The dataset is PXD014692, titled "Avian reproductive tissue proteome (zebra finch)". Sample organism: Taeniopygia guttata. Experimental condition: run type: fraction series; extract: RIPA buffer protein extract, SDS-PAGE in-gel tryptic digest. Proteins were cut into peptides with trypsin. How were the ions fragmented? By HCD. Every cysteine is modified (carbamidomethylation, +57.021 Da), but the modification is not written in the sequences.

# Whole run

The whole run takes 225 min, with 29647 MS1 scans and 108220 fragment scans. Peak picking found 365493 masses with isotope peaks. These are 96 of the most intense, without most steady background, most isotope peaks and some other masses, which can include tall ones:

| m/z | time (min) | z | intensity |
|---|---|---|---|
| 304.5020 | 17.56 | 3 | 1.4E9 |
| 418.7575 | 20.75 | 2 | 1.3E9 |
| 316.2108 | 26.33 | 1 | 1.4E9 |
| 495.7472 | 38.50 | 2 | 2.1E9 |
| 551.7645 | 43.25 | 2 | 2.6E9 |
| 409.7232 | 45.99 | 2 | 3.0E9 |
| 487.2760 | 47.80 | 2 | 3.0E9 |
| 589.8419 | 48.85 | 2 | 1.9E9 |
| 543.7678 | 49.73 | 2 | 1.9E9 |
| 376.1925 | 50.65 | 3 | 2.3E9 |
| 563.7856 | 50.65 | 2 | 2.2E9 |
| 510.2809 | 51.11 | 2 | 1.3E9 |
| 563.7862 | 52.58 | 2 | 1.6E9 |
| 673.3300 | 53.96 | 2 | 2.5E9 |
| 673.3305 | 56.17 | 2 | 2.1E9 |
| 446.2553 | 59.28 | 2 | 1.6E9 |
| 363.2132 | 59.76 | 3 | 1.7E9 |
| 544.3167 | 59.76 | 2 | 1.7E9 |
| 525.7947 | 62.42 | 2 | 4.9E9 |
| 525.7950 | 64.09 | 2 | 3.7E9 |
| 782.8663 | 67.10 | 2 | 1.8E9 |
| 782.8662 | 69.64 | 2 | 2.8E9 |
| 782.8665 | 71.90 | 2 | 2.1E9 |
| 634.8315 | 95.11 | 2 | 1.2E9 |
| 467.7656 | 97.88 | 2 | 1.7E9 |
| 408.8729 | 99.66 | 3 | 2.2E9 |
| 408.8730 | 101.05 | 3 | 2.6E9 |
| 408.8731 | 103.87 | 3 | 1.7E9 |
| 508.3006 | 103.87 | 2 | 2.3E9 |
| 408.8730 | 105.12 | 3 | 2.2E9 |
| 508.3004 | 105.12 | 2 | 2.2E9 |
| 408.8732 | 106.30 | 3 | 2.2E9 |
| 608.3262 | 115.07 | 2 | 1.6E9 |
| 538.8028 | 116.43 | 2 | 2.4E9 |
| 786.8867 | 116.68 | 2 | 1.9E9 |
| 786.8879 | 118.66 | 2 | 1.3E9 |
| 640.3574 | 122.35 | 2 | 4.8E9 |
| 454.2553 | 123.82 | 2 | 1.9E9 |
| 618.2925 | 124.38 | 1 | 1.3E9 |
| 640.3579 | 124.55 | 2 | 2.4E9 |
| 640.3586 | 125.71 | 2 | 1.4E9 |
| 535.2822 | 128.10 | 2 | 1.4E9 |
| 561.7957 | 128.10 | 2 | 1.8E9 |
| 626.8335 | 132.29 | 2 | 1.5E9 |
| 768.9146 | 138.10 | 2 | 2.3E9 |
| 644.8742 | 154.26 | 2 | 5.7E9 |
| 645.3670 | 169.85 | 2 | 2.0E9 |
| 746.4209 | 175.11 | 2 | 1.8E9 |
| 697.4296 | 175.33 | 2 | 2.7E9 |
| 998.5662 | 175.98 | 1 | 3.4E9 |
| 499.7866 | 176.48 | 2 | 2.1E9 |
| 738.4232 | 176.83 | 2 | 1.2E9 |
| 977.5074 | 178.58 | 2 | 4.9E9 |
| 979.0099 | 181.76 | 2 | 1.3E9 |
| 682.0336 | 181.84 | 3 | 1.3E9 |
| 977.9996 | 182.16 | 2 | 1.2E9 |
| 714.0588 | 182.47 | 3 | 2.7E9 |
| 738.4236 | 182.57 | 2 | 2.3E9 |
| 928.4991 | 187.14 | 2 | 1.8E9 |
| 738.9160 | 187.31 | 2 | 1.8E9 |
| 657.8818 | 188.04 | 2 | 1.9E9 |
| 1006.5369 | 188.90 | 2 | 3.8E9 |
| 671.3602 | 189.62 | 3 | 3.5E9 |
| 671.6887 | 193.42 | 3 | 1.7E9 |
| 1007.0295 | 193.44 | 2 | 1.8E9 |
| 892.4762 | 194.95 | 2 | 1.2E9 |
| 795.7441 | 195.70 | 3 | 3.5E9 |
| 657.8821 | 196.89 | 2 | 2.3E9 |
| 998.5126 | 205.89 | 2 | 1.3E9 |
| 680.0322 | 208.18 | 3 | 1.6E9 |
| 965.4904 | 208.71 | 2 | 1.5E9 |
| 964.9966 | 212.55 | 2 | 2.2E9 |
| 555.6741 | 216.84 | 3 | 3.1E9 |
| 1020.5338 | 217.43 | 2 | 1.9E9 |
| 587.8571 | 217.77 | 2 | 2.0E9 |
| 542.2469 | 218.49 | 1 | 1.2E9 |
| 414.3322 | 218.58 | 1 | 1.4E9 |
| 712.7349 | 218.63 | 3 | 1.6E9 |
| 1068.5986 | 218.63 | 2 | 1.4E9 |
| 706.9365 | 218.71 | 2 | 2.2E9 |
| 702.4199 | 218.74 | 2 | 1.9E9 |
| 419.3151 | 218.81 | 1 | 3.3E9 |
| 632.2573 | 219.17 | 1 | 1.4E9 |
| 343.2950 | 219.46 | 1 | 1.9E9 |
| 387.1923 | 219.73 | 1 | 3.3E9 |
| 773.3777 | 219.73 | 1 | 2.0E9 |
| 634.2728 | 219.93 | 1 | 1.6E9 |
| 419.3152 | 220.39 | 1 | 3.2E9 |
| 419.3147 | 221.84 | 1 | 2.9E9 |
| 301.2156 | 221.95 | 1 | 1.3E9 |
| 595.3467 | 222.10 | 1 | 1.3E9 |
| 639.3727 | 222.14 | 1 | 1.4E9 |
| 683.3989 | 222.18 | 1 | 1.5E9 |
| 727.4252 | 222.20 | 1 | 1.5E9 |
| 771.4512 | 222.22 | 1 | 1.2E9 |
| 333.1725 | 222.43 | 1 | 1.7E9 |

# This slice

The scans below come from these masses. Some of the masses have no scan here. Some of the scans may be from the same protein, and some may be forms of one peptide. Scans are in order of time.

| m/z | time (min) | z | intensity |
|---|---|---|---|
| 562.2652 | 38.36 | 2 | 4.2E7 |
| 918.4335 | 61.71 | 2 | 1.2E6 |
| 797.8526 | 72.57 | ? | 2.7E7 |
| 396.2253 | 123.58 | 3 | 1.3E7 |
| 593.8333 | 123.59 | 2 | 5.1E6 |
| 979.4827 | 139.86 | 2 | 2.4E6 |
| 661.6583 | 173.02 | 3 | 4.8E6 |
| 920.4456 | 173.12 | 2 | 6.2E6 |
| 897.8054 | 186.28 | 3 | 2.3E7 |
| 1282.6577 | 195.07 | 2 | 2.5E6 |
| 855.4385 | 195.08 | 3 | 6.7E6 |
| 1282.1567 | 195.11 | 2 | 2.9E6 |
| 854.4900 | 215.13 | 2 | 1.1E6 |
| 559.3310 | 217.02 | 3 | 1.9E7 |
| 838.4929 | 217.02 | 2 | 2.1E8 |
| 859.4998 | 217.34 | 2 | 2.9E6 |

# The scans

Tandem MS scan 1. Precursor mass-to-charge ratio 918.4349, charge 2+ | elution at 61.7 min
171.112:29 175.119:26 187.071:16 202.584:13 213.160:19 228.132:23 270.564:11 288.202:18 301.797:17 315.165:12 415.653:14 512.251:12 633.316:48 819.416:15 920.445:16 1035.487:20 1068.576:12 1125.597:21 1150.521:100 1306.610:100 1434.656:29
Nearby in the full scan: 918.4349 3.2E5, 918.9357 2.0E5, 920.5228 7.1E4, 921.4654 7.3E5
Ions assigned:
y10 1150.52
y12 1306.61
y5 633.32
b2 171.11
y14 1434.66
y1 175.12
b3 228.13
y9 1035.49
y2 288.20
y7 819.42
b7-H2O 512.25
b4 315.17
Best hit: VAGSSGAGVDDTSVSEEIR [confident, 99%]
From: Ovalbumin (LOC100231622, A0A674GN47)

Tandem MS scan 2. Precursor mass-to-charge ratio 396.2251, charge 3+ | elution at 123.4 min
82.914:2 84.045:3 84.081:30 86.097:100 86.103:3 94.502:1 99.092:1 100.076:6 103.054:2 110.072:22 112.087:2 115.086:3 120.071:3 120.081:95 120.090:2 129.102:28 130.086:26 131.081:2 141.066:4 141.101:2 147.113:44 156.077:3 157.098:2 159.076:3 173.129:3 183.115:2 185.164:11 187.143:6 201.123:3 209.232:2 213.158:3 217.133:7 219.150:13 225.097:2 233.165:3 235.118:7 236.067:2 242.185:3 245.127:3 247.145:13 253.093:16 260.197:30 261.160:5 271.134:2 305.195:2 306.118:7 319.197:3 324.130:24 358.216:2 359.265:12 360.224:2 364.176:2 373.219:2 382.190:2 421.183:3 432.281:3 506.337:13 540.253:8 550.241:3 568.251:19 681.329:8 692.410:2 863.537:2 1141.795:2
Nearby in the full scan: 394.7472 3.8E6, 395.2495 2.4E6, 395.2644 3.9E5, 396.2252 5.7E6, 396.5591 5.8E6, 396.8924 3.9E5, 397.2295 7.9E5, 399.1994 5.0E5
Ions assigned:
imm L/I 86.10
imm F 120.08
y1 147.11
y2 260.20
imm K-NH3 84.08
y1-H2O 129.10
y1-NH3 130.09
b3 324.13
imm H 110.07
b5 568.25
int(DH) 253.09
y4 506.34
int(FV) 247.15
int(FV-CO) 219.15
y3 359.27
int(VI-CO) 185.16
a5 540.25
b6 681.33
b3-H2O 306.12
int(PF-CO) 217.13
int(HP) 235.12
int(FL) 261.16
a2 159.08
b4 421.18
b5-H2O 550.24
int(PF) 245.13
int(VI) 213.16
int(FL-CO) 233.17
y2-H2O 242.19
int(DH-CO) 225.10
y7 863.54
int(HPF) 382.19
Best hit: ADHPFLFVIK [confident, 99%]
From: Ovalbumin (LOC100231622, A0A674GN47)

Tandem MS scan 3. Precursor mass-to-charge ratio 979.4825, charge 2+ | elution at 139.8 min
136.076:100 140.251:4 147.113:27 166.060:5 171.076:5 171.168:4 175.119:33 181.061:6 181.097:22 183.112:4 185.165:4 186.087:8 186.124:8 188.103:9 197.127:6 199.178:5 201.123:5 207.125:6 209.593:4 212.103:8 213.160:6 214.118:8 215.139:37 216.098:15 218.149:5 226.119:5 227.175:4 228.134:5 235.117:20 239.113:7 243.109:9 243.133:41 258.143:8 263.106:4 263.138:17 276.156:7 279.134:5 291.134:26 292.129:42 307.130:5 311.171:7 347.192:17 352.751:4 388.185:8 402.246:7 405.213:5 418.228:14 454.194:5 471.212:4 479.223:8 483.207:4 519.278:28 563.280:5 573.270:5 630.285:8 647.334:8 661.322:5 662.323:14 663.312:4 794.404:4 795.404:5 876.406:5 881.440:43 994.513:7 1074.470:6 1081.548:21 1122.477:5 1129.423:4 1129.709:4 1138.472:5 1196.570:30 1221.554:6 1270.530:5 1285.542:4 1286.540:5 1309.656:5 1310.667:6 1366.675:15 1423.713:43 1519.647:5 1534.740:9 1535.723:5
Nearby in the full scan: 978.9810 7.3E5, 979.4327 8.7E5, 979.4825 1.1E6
Ions assigned:
imm Y 136.08
y14 1423.71
y8 881.44
int(YQ) 292.13
b2 243.13
a2 215.14
y11 1196.57
y5 519.28
y1 147.11
y10 1081.55
y3 347.19
y13 1366.68
y4 418.23
int(QGG) 243.11
y15-NH3 1534.74
b6-H2O 630.29
y6 647.33
int(QG) 186.09
b3-H2O 388.19
y2-H2O 258.14
y9 994.51
y2 276.16
y12 isotope 1310.67
b5-H2O 573.27
b8 876.41
y7 isotope 795.40
int(GGL) 228.13
int(SI) 201.12
y12 1309.66
int(LYQ) 405.21
y7 794.40
int(SI-H2O) 183.11
Best hit: ELYQGGLDSISFQTAAEK picked at isotope +1 [confident, 99%]
From: Ovalbumin (LOC100231622, A0A674GN47)

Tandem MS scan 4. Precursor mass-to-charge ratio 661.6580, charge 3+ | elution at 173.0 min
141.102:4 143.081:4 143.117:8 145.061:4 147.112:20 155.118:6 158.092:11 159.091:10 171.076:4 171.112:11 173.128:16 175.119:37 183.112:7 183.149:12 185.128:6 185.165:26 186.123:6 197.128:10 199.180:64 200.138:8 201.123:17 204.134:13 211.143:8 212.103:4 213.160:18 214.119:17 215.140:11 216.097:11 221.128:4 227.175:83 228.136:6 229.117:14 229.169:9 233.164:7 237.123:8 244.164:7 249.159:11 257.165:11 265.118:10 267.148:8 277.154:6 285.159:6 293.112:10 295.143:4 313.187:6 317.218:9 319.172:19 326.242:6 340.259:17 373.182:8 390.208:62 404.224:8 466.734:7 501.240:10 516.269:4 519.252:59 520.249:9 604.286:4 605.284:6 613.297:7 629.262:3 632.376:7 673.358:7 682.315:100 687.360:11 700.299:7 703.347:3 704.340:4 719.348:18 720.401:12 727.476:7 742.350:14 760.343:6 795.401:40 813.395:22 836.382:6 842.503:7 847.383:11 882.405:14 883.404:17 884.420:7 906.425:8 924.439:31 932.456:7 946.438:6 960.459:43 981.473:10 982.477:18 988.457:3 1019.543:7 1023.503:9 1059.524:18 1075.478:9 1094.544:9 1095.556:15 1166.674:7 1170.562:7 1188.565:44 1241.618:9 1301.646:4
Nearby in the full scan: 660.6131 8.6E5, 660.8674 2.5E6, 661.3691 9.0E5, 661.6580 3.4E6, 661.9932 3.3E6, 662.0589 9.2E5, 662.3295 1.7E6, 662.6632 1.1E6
Ions assigned:
y6 682.32
y4 390.21
y5 519.25
b11 1188.57
b9 960.46
y7 795.40
y1 175.12
y8 924.44
b8 813.40
y3 319.17
b10 1059.52
b2 201.12
y16-NH3 2+ 883.40
a2 173.13
b7 742.35
int(VE) 229.12
y1-NH3 158.09
int(IY-CO) 249.16
int(SGA) 216.10
y5-H2O 501.24
int(YE-CO) 265.12
int(YE) 293.11
y11 1241.62
y9 1023.50
y8-H2O 906.43
y4-NH3 373.18
a9 932.46
b2-H2O 183.11
int(IY) 277.15
b12 1301.65
int(SG) 145.06
Best hit: LSGAFHEAFVEIYEAGSR [confident, 99%]
From: Ovalbumin (LOC100231622, A0A674GN47)

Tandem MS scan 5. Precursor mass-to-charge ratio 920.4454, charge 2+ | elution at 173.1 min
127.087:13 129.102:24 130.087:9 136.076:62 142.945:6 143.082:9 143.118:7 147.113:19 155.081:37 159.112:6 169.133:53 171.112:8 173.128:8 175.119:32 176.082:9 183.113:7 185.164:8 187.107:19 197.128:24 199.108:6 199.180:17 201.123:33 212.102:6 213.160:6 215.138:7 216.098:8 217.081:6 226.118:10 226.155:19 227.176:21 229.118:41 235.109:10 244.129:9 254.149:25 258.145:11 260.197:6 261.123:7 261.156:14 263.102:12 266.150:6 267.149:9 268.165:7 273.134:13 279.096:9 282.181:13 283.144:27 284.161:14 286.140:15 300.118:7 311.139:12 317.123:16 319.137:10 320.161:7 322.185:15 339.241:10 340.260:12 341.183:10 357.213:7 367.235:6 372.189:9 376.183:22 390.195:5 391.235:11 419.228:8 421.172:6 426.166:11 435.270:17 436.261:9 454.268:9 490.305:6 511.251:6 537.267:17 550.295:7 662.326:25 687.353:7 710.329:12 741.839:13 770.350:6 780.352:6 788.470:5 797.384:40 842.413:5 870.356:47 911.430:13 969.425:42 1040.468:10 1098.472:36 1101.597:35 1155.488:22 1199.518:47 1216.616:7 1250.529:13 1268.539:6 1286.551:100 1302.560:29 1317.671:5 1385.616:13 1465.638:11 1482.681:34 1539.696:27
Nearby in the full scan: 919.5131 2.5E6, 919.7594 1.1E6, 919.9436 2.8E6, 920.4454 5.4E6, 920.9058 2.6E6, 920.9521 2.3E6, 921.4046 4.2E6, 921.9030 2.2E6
Ions assigned:
y10 1286.55
y9 1199.52
y6 870.36
y7 969.43
y8 1098.47
y12 1482.68
y1 175.12
y13 1539.70
int(GPV) 254.15
b2 187.11
y3 435.27
y2 322.19
int(PVS) 284.16
prec-NH3 2+ 911.43
y11 1385.62
b3-H2O 282.18
y12 2+ 741.84
y5 710.33
int(SLG) 258.15
y12-NH3 1465.64
int(GPVS) 341.18
b5-H2O 436.26
b5 454.27
int(LGP) 268.17
b4 357.21
y4 550.30
y10-H2O 1268.54
y13 2+ 770.35
a2 159.11
int(PVS-H2O) 266.15
int(LGPV) 367.24
Best hit: VSLGPVSTEVCCDIFR picked at isotope +1 [confident, 99%]
From: Ovalbumin (LOC100231622, A0A674GN47)

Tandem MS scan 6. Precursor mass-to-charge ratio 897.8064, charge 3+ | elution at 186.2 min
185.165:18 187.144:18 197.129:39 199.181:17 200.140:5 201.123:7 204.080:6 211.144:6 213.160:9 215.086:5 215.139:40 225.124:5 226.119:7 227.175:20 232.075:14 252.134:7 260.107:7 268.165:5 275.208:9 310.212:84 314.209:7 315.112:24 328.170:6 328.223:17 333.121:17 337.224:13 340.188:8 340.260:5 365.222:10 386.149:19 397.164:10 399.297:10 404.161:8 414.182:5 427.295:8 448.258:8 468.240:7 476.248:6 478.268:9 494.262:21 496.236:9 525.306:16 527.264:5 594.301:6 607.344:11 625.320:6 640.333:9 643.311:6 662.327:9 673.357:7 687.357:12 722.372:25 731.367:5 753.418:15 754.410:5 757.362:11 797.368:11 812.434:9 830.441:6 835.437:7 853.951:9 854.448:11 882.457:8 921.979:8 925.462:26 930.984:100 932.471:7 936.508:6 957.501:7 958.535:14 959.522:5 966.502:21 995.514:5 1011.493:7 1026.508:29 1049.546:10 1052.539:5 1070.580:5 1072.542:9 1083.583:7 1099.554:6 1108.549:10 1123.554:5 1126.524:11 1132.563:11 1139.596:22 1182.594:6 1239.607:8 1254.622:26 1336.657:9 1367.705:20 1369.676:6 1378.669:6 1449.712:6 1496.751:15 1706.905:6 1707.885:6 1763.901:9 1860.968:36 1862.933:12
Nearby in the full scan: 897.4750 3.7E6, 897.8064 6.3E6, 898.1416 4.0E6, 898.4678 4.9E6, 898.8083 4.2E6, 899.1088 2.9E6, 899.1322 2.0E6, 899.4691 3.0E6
Ions assigned:
y17 2+ 930.98
b3-H2O 310.21
b2 215.14
b2-H2O 197.13
y17 1860.97
y9 1026.51
y11 1254.62
y8 925.46
int(CAT-H2O) 315.11
y10 1139.60
int(PGPLE) 494.26
y18 2+ 966.50
y12 1367.71
a2 187.14
int(LV-CO) 185.17
int(CAT) 333.12
b3 328.22
y4 525.31
y6 753.42
y13 1496.75
int(CA) 232.08
y21 2+ 1132.56
y15 2+ isotope 854.45
int(PGPLEL) 607.34
a4 399.30
int(LV) 213.16
b8-H2O 812.43
y16 1763.90
y15 2+ 853.95
y2 275.21
y5 640.33
y17-H2O 2+ 921.98
y16 2+ 882.46
int(PLE) 340.19
int(CATA) 404.16
b4 427.30
int(APG) 226.12
int(VC) 260.11
int(PGP) 252.13
y18-H2O 2+ 957.50
int(TLV) 314.21
y15 1706.91
int(PL) 211.14
b8 830.44
int(CA-CO) 204.08
y21-H2O 2+ 1123.55
int(GPL) 268.17
y20 2+ 1052.54
Best hit: LTLVCATAPGPLELDLTGDLDSYKK picked at isotope +1 [confident, 99%]
From: Rho GDP-dissociation inhibitor 1 (ARHGDIA, H0YZ76)

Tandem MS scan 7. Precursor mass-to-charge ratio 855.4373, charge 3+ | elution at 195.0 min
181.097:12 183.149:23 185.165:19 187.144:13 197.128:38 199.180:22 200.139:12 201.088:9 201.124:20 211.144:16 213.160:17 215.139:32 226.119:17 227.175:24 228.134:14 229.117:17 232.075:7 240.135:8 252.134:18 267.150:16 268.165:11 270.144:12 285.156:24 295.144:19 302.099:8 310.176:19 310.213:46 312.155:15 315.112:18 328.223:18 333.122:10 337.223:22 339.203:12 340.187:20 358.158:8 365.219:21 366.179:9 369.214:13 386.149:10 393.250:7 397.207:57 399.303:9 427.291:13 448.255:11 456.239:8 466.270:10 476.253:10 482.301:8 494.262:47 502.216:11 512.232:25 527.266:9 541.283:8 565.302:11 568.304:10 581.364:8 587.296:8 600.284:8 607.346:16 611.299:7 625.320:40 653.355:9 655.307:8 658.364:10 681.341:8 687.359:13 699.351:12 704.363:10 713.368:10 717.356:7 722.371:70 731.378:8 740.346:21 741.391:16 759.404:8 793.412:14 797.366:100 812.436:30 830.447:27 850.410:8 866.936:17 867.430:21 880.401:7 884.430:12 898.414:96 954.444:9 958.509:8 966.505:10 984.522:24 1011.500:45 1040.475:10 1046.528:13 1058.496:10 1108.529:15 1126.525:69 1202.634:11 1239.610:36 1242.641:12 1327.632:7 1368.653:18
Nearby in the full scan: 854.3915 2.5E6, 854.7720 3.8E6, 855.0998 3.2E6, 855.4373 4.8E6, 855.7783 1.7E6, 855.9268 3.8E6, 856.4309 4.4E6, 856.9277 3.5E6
Ions assigned:
y7 797.37
y8 898.41
y10 1126.53
y3 397.21
int(PGPLE) 494.26
b3-H2O 310.21
y9 1011.50
y5 625.32
b2-H2O 197.13
y11 1239.61
b2 215.14
b8-H2O 812.44
b8 830.45
y4 512.23
b10 984.52
int(PL-CO) 183.15
y16 2+ isotope 867.43
y6 740.35
int(PGPL) 365.22
int(LD-CO) 201.12
int(PLE) 340.19
int(LV-CO) 185.17
y2 310.18
int(PGP) 252.13
b3 328.22
y12 1368.65
int(CAT-H2O) 315.11
int(LV) 213.16
y16 2+ 866.94
int(APG) 226.12
int(LD) 229.12
b7-H2O 741.39
int(PGPLEL) 607.35
int(PL) 211.14
a2 187.14
b4 427.29
int(TAP) 270.14
int(GPL) 268.17
int(CAT) 333.12
b6 658.36
b10-H2O 966.51
int(ELD) 358.16
b7 759.40
y11-H2O 2+ 611.30
y8-H2O 880.40
int(CA) 232.08
Best hit: LTLVCATAPGPLELDLTGDLDSYK picked at isotope +2 [confident, 99%]
From: Rho GDP-dissociation inhibitor 1 (ARHGDIA, H0YZ76)

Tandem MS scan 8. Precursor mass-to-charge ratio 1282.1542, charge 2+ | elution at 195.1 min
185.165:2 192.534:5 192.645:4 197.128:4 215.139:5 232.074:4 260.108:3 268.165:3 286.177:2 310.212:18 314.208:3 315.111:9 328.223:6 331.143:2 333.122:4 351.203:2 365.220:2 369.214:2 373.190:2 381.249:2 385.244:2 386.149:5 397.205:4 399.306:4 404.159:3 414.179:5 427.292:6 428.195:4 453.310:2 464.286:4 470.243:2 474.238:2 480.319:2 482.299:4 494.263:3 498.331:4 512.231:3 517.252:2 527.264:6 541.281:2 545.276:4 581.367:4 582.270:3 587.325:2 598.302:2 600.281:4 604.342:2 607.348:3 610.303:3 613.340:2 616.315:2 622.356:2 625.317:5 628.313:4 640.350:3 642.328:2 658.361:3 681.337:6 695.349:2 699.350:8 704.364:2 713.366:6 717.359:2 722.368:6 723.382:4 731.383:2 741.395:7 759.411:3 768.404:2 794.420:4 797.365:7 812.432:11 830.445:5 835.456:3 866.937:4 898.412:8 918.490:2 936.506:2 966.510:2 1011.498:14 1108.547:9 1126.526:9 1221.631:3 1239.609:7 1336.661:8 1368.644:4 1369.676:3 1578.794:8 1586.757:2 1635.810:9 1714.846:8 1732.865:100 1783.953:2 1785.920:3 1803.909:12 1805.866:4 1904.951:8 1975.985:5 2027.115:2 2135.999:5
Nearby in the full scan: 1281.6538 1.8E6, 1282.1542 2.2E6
Ions assigned:
y16 1732.87
b3-H2O 310.21
y9 1011.50
y17 1803.91
b8-H2O 812.43
y10 1126.53
int(CAT-H2O) 315.11
y15 1635.81
y18 1904.95
y8 898.41
y14 1578.79
y16-H2O 1714.85
y11 1239.61
y7 797.37
b7-H2O 741.40
b3 328.22
b4 427.29
b2 215.14
y19 1975.99
y20 2136.00
b8 830.45
y5 625.32
y16 2+ 866.94
y12 1368.64
int(CAT) 333.12
y3 397.21
int(CA) 232.07
b2-H2O 197.13
int(PGPLE) 494.26
b6-H2O 640.35
int(PGPLEL) 607.35
y4 512.23
b6 658.36
int(CATA) 404.16
int(VC) 260.11
b7 759.41
int(GPL) 268.17
int(TLV) 314.21
int(LVC) 373.19
int(VCA) 331.14
b5 587.33
int(PGPL) 365.22
int(TLVC) 474.24
b10-H2O 966.51
Best hit: LTLVCATAPGPLELDLTGDLDSYK picked at isotope +1 [confident, 99%]
From: Rho GDP-dissociation inhibitor 1 (ARHGDIA, H0YZ76)

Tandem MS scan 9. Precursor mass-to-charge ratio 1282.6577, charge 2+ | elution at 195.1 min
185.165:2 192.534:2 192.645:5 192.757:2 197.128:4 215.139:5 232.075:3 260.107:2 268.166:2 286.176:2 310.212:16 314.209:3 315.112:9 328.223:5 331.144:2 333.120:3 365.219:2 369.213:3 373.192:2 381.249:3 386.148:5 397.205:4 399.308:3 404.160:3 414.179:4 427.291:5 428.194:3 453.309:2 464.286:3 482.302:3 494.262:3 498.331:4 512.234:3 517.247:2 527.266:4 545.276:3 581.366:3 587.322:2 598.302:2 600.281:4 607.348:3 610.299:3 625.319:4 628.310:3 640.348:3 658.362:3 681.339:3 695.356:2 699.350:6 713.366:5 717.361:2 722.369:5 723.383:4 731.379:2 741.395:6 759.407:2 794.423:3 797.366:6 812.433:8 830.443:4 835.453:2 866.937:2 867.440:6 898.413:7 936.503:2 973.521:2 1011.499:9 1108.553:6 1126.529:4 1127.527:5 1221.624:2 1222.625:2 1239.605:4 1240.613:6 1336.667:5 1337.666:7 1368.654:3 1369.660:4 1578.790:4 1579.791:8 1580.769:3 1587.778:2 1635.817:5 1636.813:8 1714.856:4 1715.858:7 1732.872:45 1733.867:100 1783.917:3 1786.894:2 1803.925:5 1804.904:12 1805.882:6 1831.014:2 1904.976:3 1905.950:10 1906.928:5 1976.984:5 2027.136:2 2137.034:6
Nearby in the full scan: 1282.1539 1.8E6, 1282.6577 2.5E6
Ions assigned:
y16 isotope 1733.87
y16 1732.87
b3-H2O 310.21
y9 1011.50
int(CAT-H2O) 315.11
b8-H2O 812.43
y15 isotope 1636.81
y14 isotope 1579.79
y16-H2O isotope 1715.86
y8 898.41
b7-H2O 741.40
y11 isotope 1240.61
y7 797.37
y16 2+ isotope 867.44
b3 328.22
y15 1635.82
b2 215.14
b4 427.29
y10 isotope 1127.53
b2-H2O 197.13
y5 625.32
y11 1239.61
y10 1126.53
y14 1578.79
y16-H2O 1714.86
y3 397.21
b8 830.44
y12 isotope 1369.66
y4 512.23
int(PGPLEL) 607.35
y12 1368.65
int(CAT) 333.12
int(TLV) 314.21
int(PGPLE) 494.26
int(CATA) 404.16
b6 658.36
b6-H2O 640.35
int(LVC) 373.19
y16 2+ 866.94
int(VCA) 331.14
int(GPL) 268.17
y17-NH3 1786.89
b5 587.32
b7 759.41
int(PGPL) 365.22
Best hit: LTLVCATAPGPLELDLTGDLDSYK picked at isotope +2 [confident, 99%]
From: Rho GDP-dissociation inhibitor 1 (ARHGDIA, H0YZ76)

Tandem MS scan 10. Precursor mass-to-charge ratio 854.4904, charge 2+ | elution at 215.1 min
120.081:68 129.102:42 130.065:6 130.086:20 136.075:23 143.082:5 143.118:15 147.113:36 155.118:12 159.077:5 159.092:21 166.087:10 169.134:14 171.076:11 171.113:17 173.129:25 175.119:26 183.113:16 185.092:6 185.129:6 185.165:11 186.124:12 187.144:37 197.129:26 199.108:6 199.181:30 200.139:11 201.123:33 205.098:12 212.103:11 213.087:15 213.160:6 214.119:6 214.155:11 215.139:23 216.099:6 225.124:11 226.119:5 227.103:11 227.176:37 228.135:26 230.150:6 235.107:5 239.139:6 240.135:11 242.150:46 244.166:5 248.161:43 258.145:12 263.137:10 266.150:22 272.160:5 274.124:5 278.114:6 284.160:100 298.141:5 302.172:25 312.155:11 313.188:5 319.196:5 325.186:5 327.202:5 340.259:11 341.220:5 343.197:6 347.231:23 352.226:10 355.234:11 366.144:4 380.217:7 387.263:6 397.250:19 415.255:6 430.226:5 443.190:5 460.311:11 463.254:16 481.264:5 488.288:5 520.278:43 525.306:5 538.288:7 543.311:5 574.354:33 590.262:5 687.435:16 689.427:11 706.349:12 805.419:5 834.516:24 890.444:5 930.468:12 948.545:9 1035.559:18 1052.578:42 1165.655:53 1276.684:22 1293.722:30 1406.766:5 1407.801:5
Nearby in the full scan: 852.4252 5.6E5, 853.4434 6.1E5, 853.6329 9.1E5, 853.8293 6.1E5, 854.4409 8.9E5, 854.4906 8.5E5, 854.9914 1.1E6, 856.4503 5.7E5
Ions assigned:
b3-H2O 284.16
imm F 120.08
y9 1165.66
int(LQ) 242.15
y2 248.16
y8 1052.58
y1-H2O 129.10
int(TL-CO) 187.14
y1 147.11
y5 574.35
b2 201.12
y10 1293.72
int(TL-H2O) 197.13
int(IN) 228.14
b3 302.17
a2 173.13
y7 834.52
y3 347.23
int(TL) 215.14
y10-NH3 1276.68
imm W 159.09
y1-NH3 130.09
b4-H2O 397.25
y8-NH3 1035.56
b2-H2O 183.11
y6 687.44
int(LV-CO) 185.17
int(LQL) 355.23
y4 460.31
int(IN-CO) 200.14
int(LQ-CO) 214.16
int(TLQ) 343.20
y2-H2O 230.15
a4 387.26
b4 415.26
int(LV) 213.16
int(NLV) 327.20
int(TLQ-H2O) 325.19
b5 543.31
b5-H2O 525.31
int(STLQ) 430.23
int(FINL) 488.29
int(INL) 341.22
int(W[Dioxidation]F) 366.14
Best hit: LSTLQLW[Dioxidation]FINLVTK [fairly confident, 90%]
From: ATP synthase subunit a (ATP6, Q1W140)

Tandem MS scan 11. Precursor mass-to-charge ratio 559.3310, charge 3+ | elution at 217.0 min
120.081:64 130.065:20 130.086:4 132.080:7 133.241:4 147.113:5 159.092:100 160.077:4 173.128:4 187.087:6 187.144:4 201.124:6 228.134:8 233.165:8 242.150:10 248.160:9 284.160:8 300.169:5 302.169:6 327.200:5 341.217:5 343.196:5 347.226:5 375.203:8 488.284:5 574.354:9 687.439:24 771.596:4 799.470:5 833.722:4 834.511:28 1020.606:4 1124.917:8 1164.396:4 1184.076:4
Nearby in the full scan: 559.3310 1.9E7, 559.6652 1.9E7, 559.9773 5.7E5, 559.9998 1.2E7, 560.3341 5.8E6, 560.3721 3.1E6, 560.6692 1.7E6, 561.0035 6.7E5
Relative to scan 10, the neutral mass is about 32.00 Da lighter. Recurring here: that scan's b2, b3, y1, y2, y3, y5, y6 and y7.
Ions assigned:
imm W 159.09
imm F 120.08
y7 834.51
y6 687.44
int(LQ) 242.15
y2 248.16
y5 574.35
b3-H2O 284.16
int(IN) 228.13
int(FIN) 375.20
b2 201.12
b3 302.17
int(INL) 341.22
y1 147.11
y3 347.23
int(FINL) 488.28
int(NLV) 327.20
int(LW) 300.17
int(TLQ) 343.20
y1-NH3 130.09
y8 1020.61
a2 173.13
Best hit: LSTLQLWFINLVTK [confident, 99%]
From: ATP synthase subunit a (ATP6, Q1W140)

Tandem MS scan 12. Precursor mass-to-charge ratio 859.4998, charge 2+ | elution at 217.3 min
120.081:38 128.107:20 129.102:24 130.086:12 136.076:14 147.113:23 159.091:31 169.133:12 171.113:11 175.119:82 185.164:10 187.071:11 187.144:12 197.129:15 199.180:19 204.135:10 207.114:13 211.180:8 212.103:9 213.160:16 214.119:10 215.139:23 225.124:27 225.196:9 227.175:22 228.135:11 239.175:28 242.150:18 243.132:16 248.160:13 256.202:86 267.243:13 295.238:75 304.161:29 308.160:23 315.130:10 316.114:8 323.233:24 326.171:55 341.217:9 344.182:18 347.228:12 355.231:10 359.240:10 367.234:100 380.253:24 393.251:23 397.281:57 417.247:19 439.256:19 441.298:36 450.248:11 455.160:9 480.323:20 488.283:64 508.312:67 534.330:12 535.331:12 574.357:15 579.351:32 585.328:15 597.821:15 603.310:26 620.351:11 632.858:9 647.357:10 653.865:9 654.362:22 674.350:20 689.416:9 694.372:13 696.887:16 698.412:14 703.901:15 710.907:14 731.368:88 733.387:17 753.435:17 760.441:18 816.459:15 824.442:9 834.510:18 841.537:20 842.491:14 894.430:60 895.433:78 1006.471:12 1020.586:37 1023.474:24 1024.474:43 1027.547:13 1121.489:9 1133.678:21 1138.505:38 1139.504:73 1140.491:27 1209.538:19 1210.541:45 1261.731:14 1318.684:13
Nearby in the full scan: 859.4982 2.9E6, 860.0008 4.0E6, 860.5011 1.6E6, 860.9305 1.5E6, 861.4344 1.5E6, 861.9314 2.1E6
Against scan 11, this peptide measures about 42.01 Da heavier. The peaks in common include that scan's y1, y2, y3, y5, y7 and y8. Moved by the same mass: scan 11's b2 to 243.13, b3 to 344.18.
Ions assigned:
b3-H2O 326.17
imm F 120.08
y8 1020.59
imm W 159.09
b2-H2O 225.12
y1-H2O 129.10
a2 215.14
y1 147.11
y9 1133.68
a1 128.11
b4-H2O 439.26
b3 344.18
y7 834.51
b2 243.13
b5 585.33
y5 574.36
b6 698.41
y10 1261.73
y2 248.16
y1-NH3 130.09
y3 347.23
Best hit: [Acetyl]-LSTLQLWFINLVTK [fairly confident, 85%]
From: ATP synthase subunit a (ATP6, Q1W140)

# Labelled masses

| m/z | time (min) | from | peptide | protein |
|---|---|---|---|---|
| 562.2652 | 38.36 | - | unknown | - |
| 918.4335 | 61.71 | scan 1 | VAGSSGAGVDDTSVSEEIR | Ovalbumin (A0A674GN47) |
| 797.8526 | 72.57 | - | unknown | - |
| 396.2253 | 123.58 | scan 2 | ADHPFLFVIK | Ovalbumin (A0A674GN47) |
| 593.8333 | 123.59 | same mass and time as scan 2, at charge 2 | ADHPFLFVIK | Ovalbumin (A0A674GN47) |
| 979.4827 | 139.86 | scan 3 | ELYQGGLDSISFQTAAEK picked at isotope +1 | Ovalbumin (A0A674GN47) |
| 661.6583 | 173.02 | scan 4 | LSGAFHEAFVEIYEAGSR | Ovalbumin (A0A674GN47) |
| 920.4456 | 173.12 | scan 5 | VSLGPVSTEVCCDIFR picked at isotope +1 | Ovalbumin (A0A674GN47) |
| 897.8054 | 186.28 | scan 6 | LTLVCATAPGPLELDLTGDLDSYKK picked at isotope +1 | ARHGDIA |
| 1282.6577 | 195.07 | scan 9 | LTLVCATAPGPLELDLTGDLDSYK picked at isotope +2 | ARHGDIA |
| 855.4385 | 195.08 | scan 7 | LTLVCATAPGPLELDLTGDLDSYK picked at isotope +2 | ARHGDIA |
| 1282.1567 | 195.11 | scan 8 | LTLVCATAPGPLELDLTGDLDSYK picked at isotope +1 | ARHGDIA |
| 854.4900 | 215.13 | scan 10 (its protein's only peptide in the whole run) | LSTLQLW[Dioxidation]FINLVTK | ATP6 (rests on one peptide) |
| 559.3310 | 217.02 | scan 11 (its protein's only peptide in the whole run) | LSTLQLWFINLVTK | ATP6 (rests on one peptide) |
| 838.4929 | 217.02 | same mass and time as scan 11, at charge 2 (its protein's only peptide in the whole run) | LSTLQLWFINLVTK | ATP6 (rests on one peptide) |
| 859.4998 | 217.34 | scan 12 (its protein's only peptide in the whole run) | [Acetyl]-LSTLQLWFINLVTK | ATP6 (rests on one peptide) |

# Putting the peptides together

- Scans 1, 2, 3, 4 and 5: 5 peptides of Ovalbumin (LOC100231622, A0A674GN47). These scans cover residues 2-17, 124-141 and 324-370 of its 386 residues.
- Scans 6, 7, 8 and 9: 2 peptides of Rho GDP-dissociation inhibitor 1 (ARHGDIA, H0YZ76). These scans cover residues 143-167 of its 272 residues.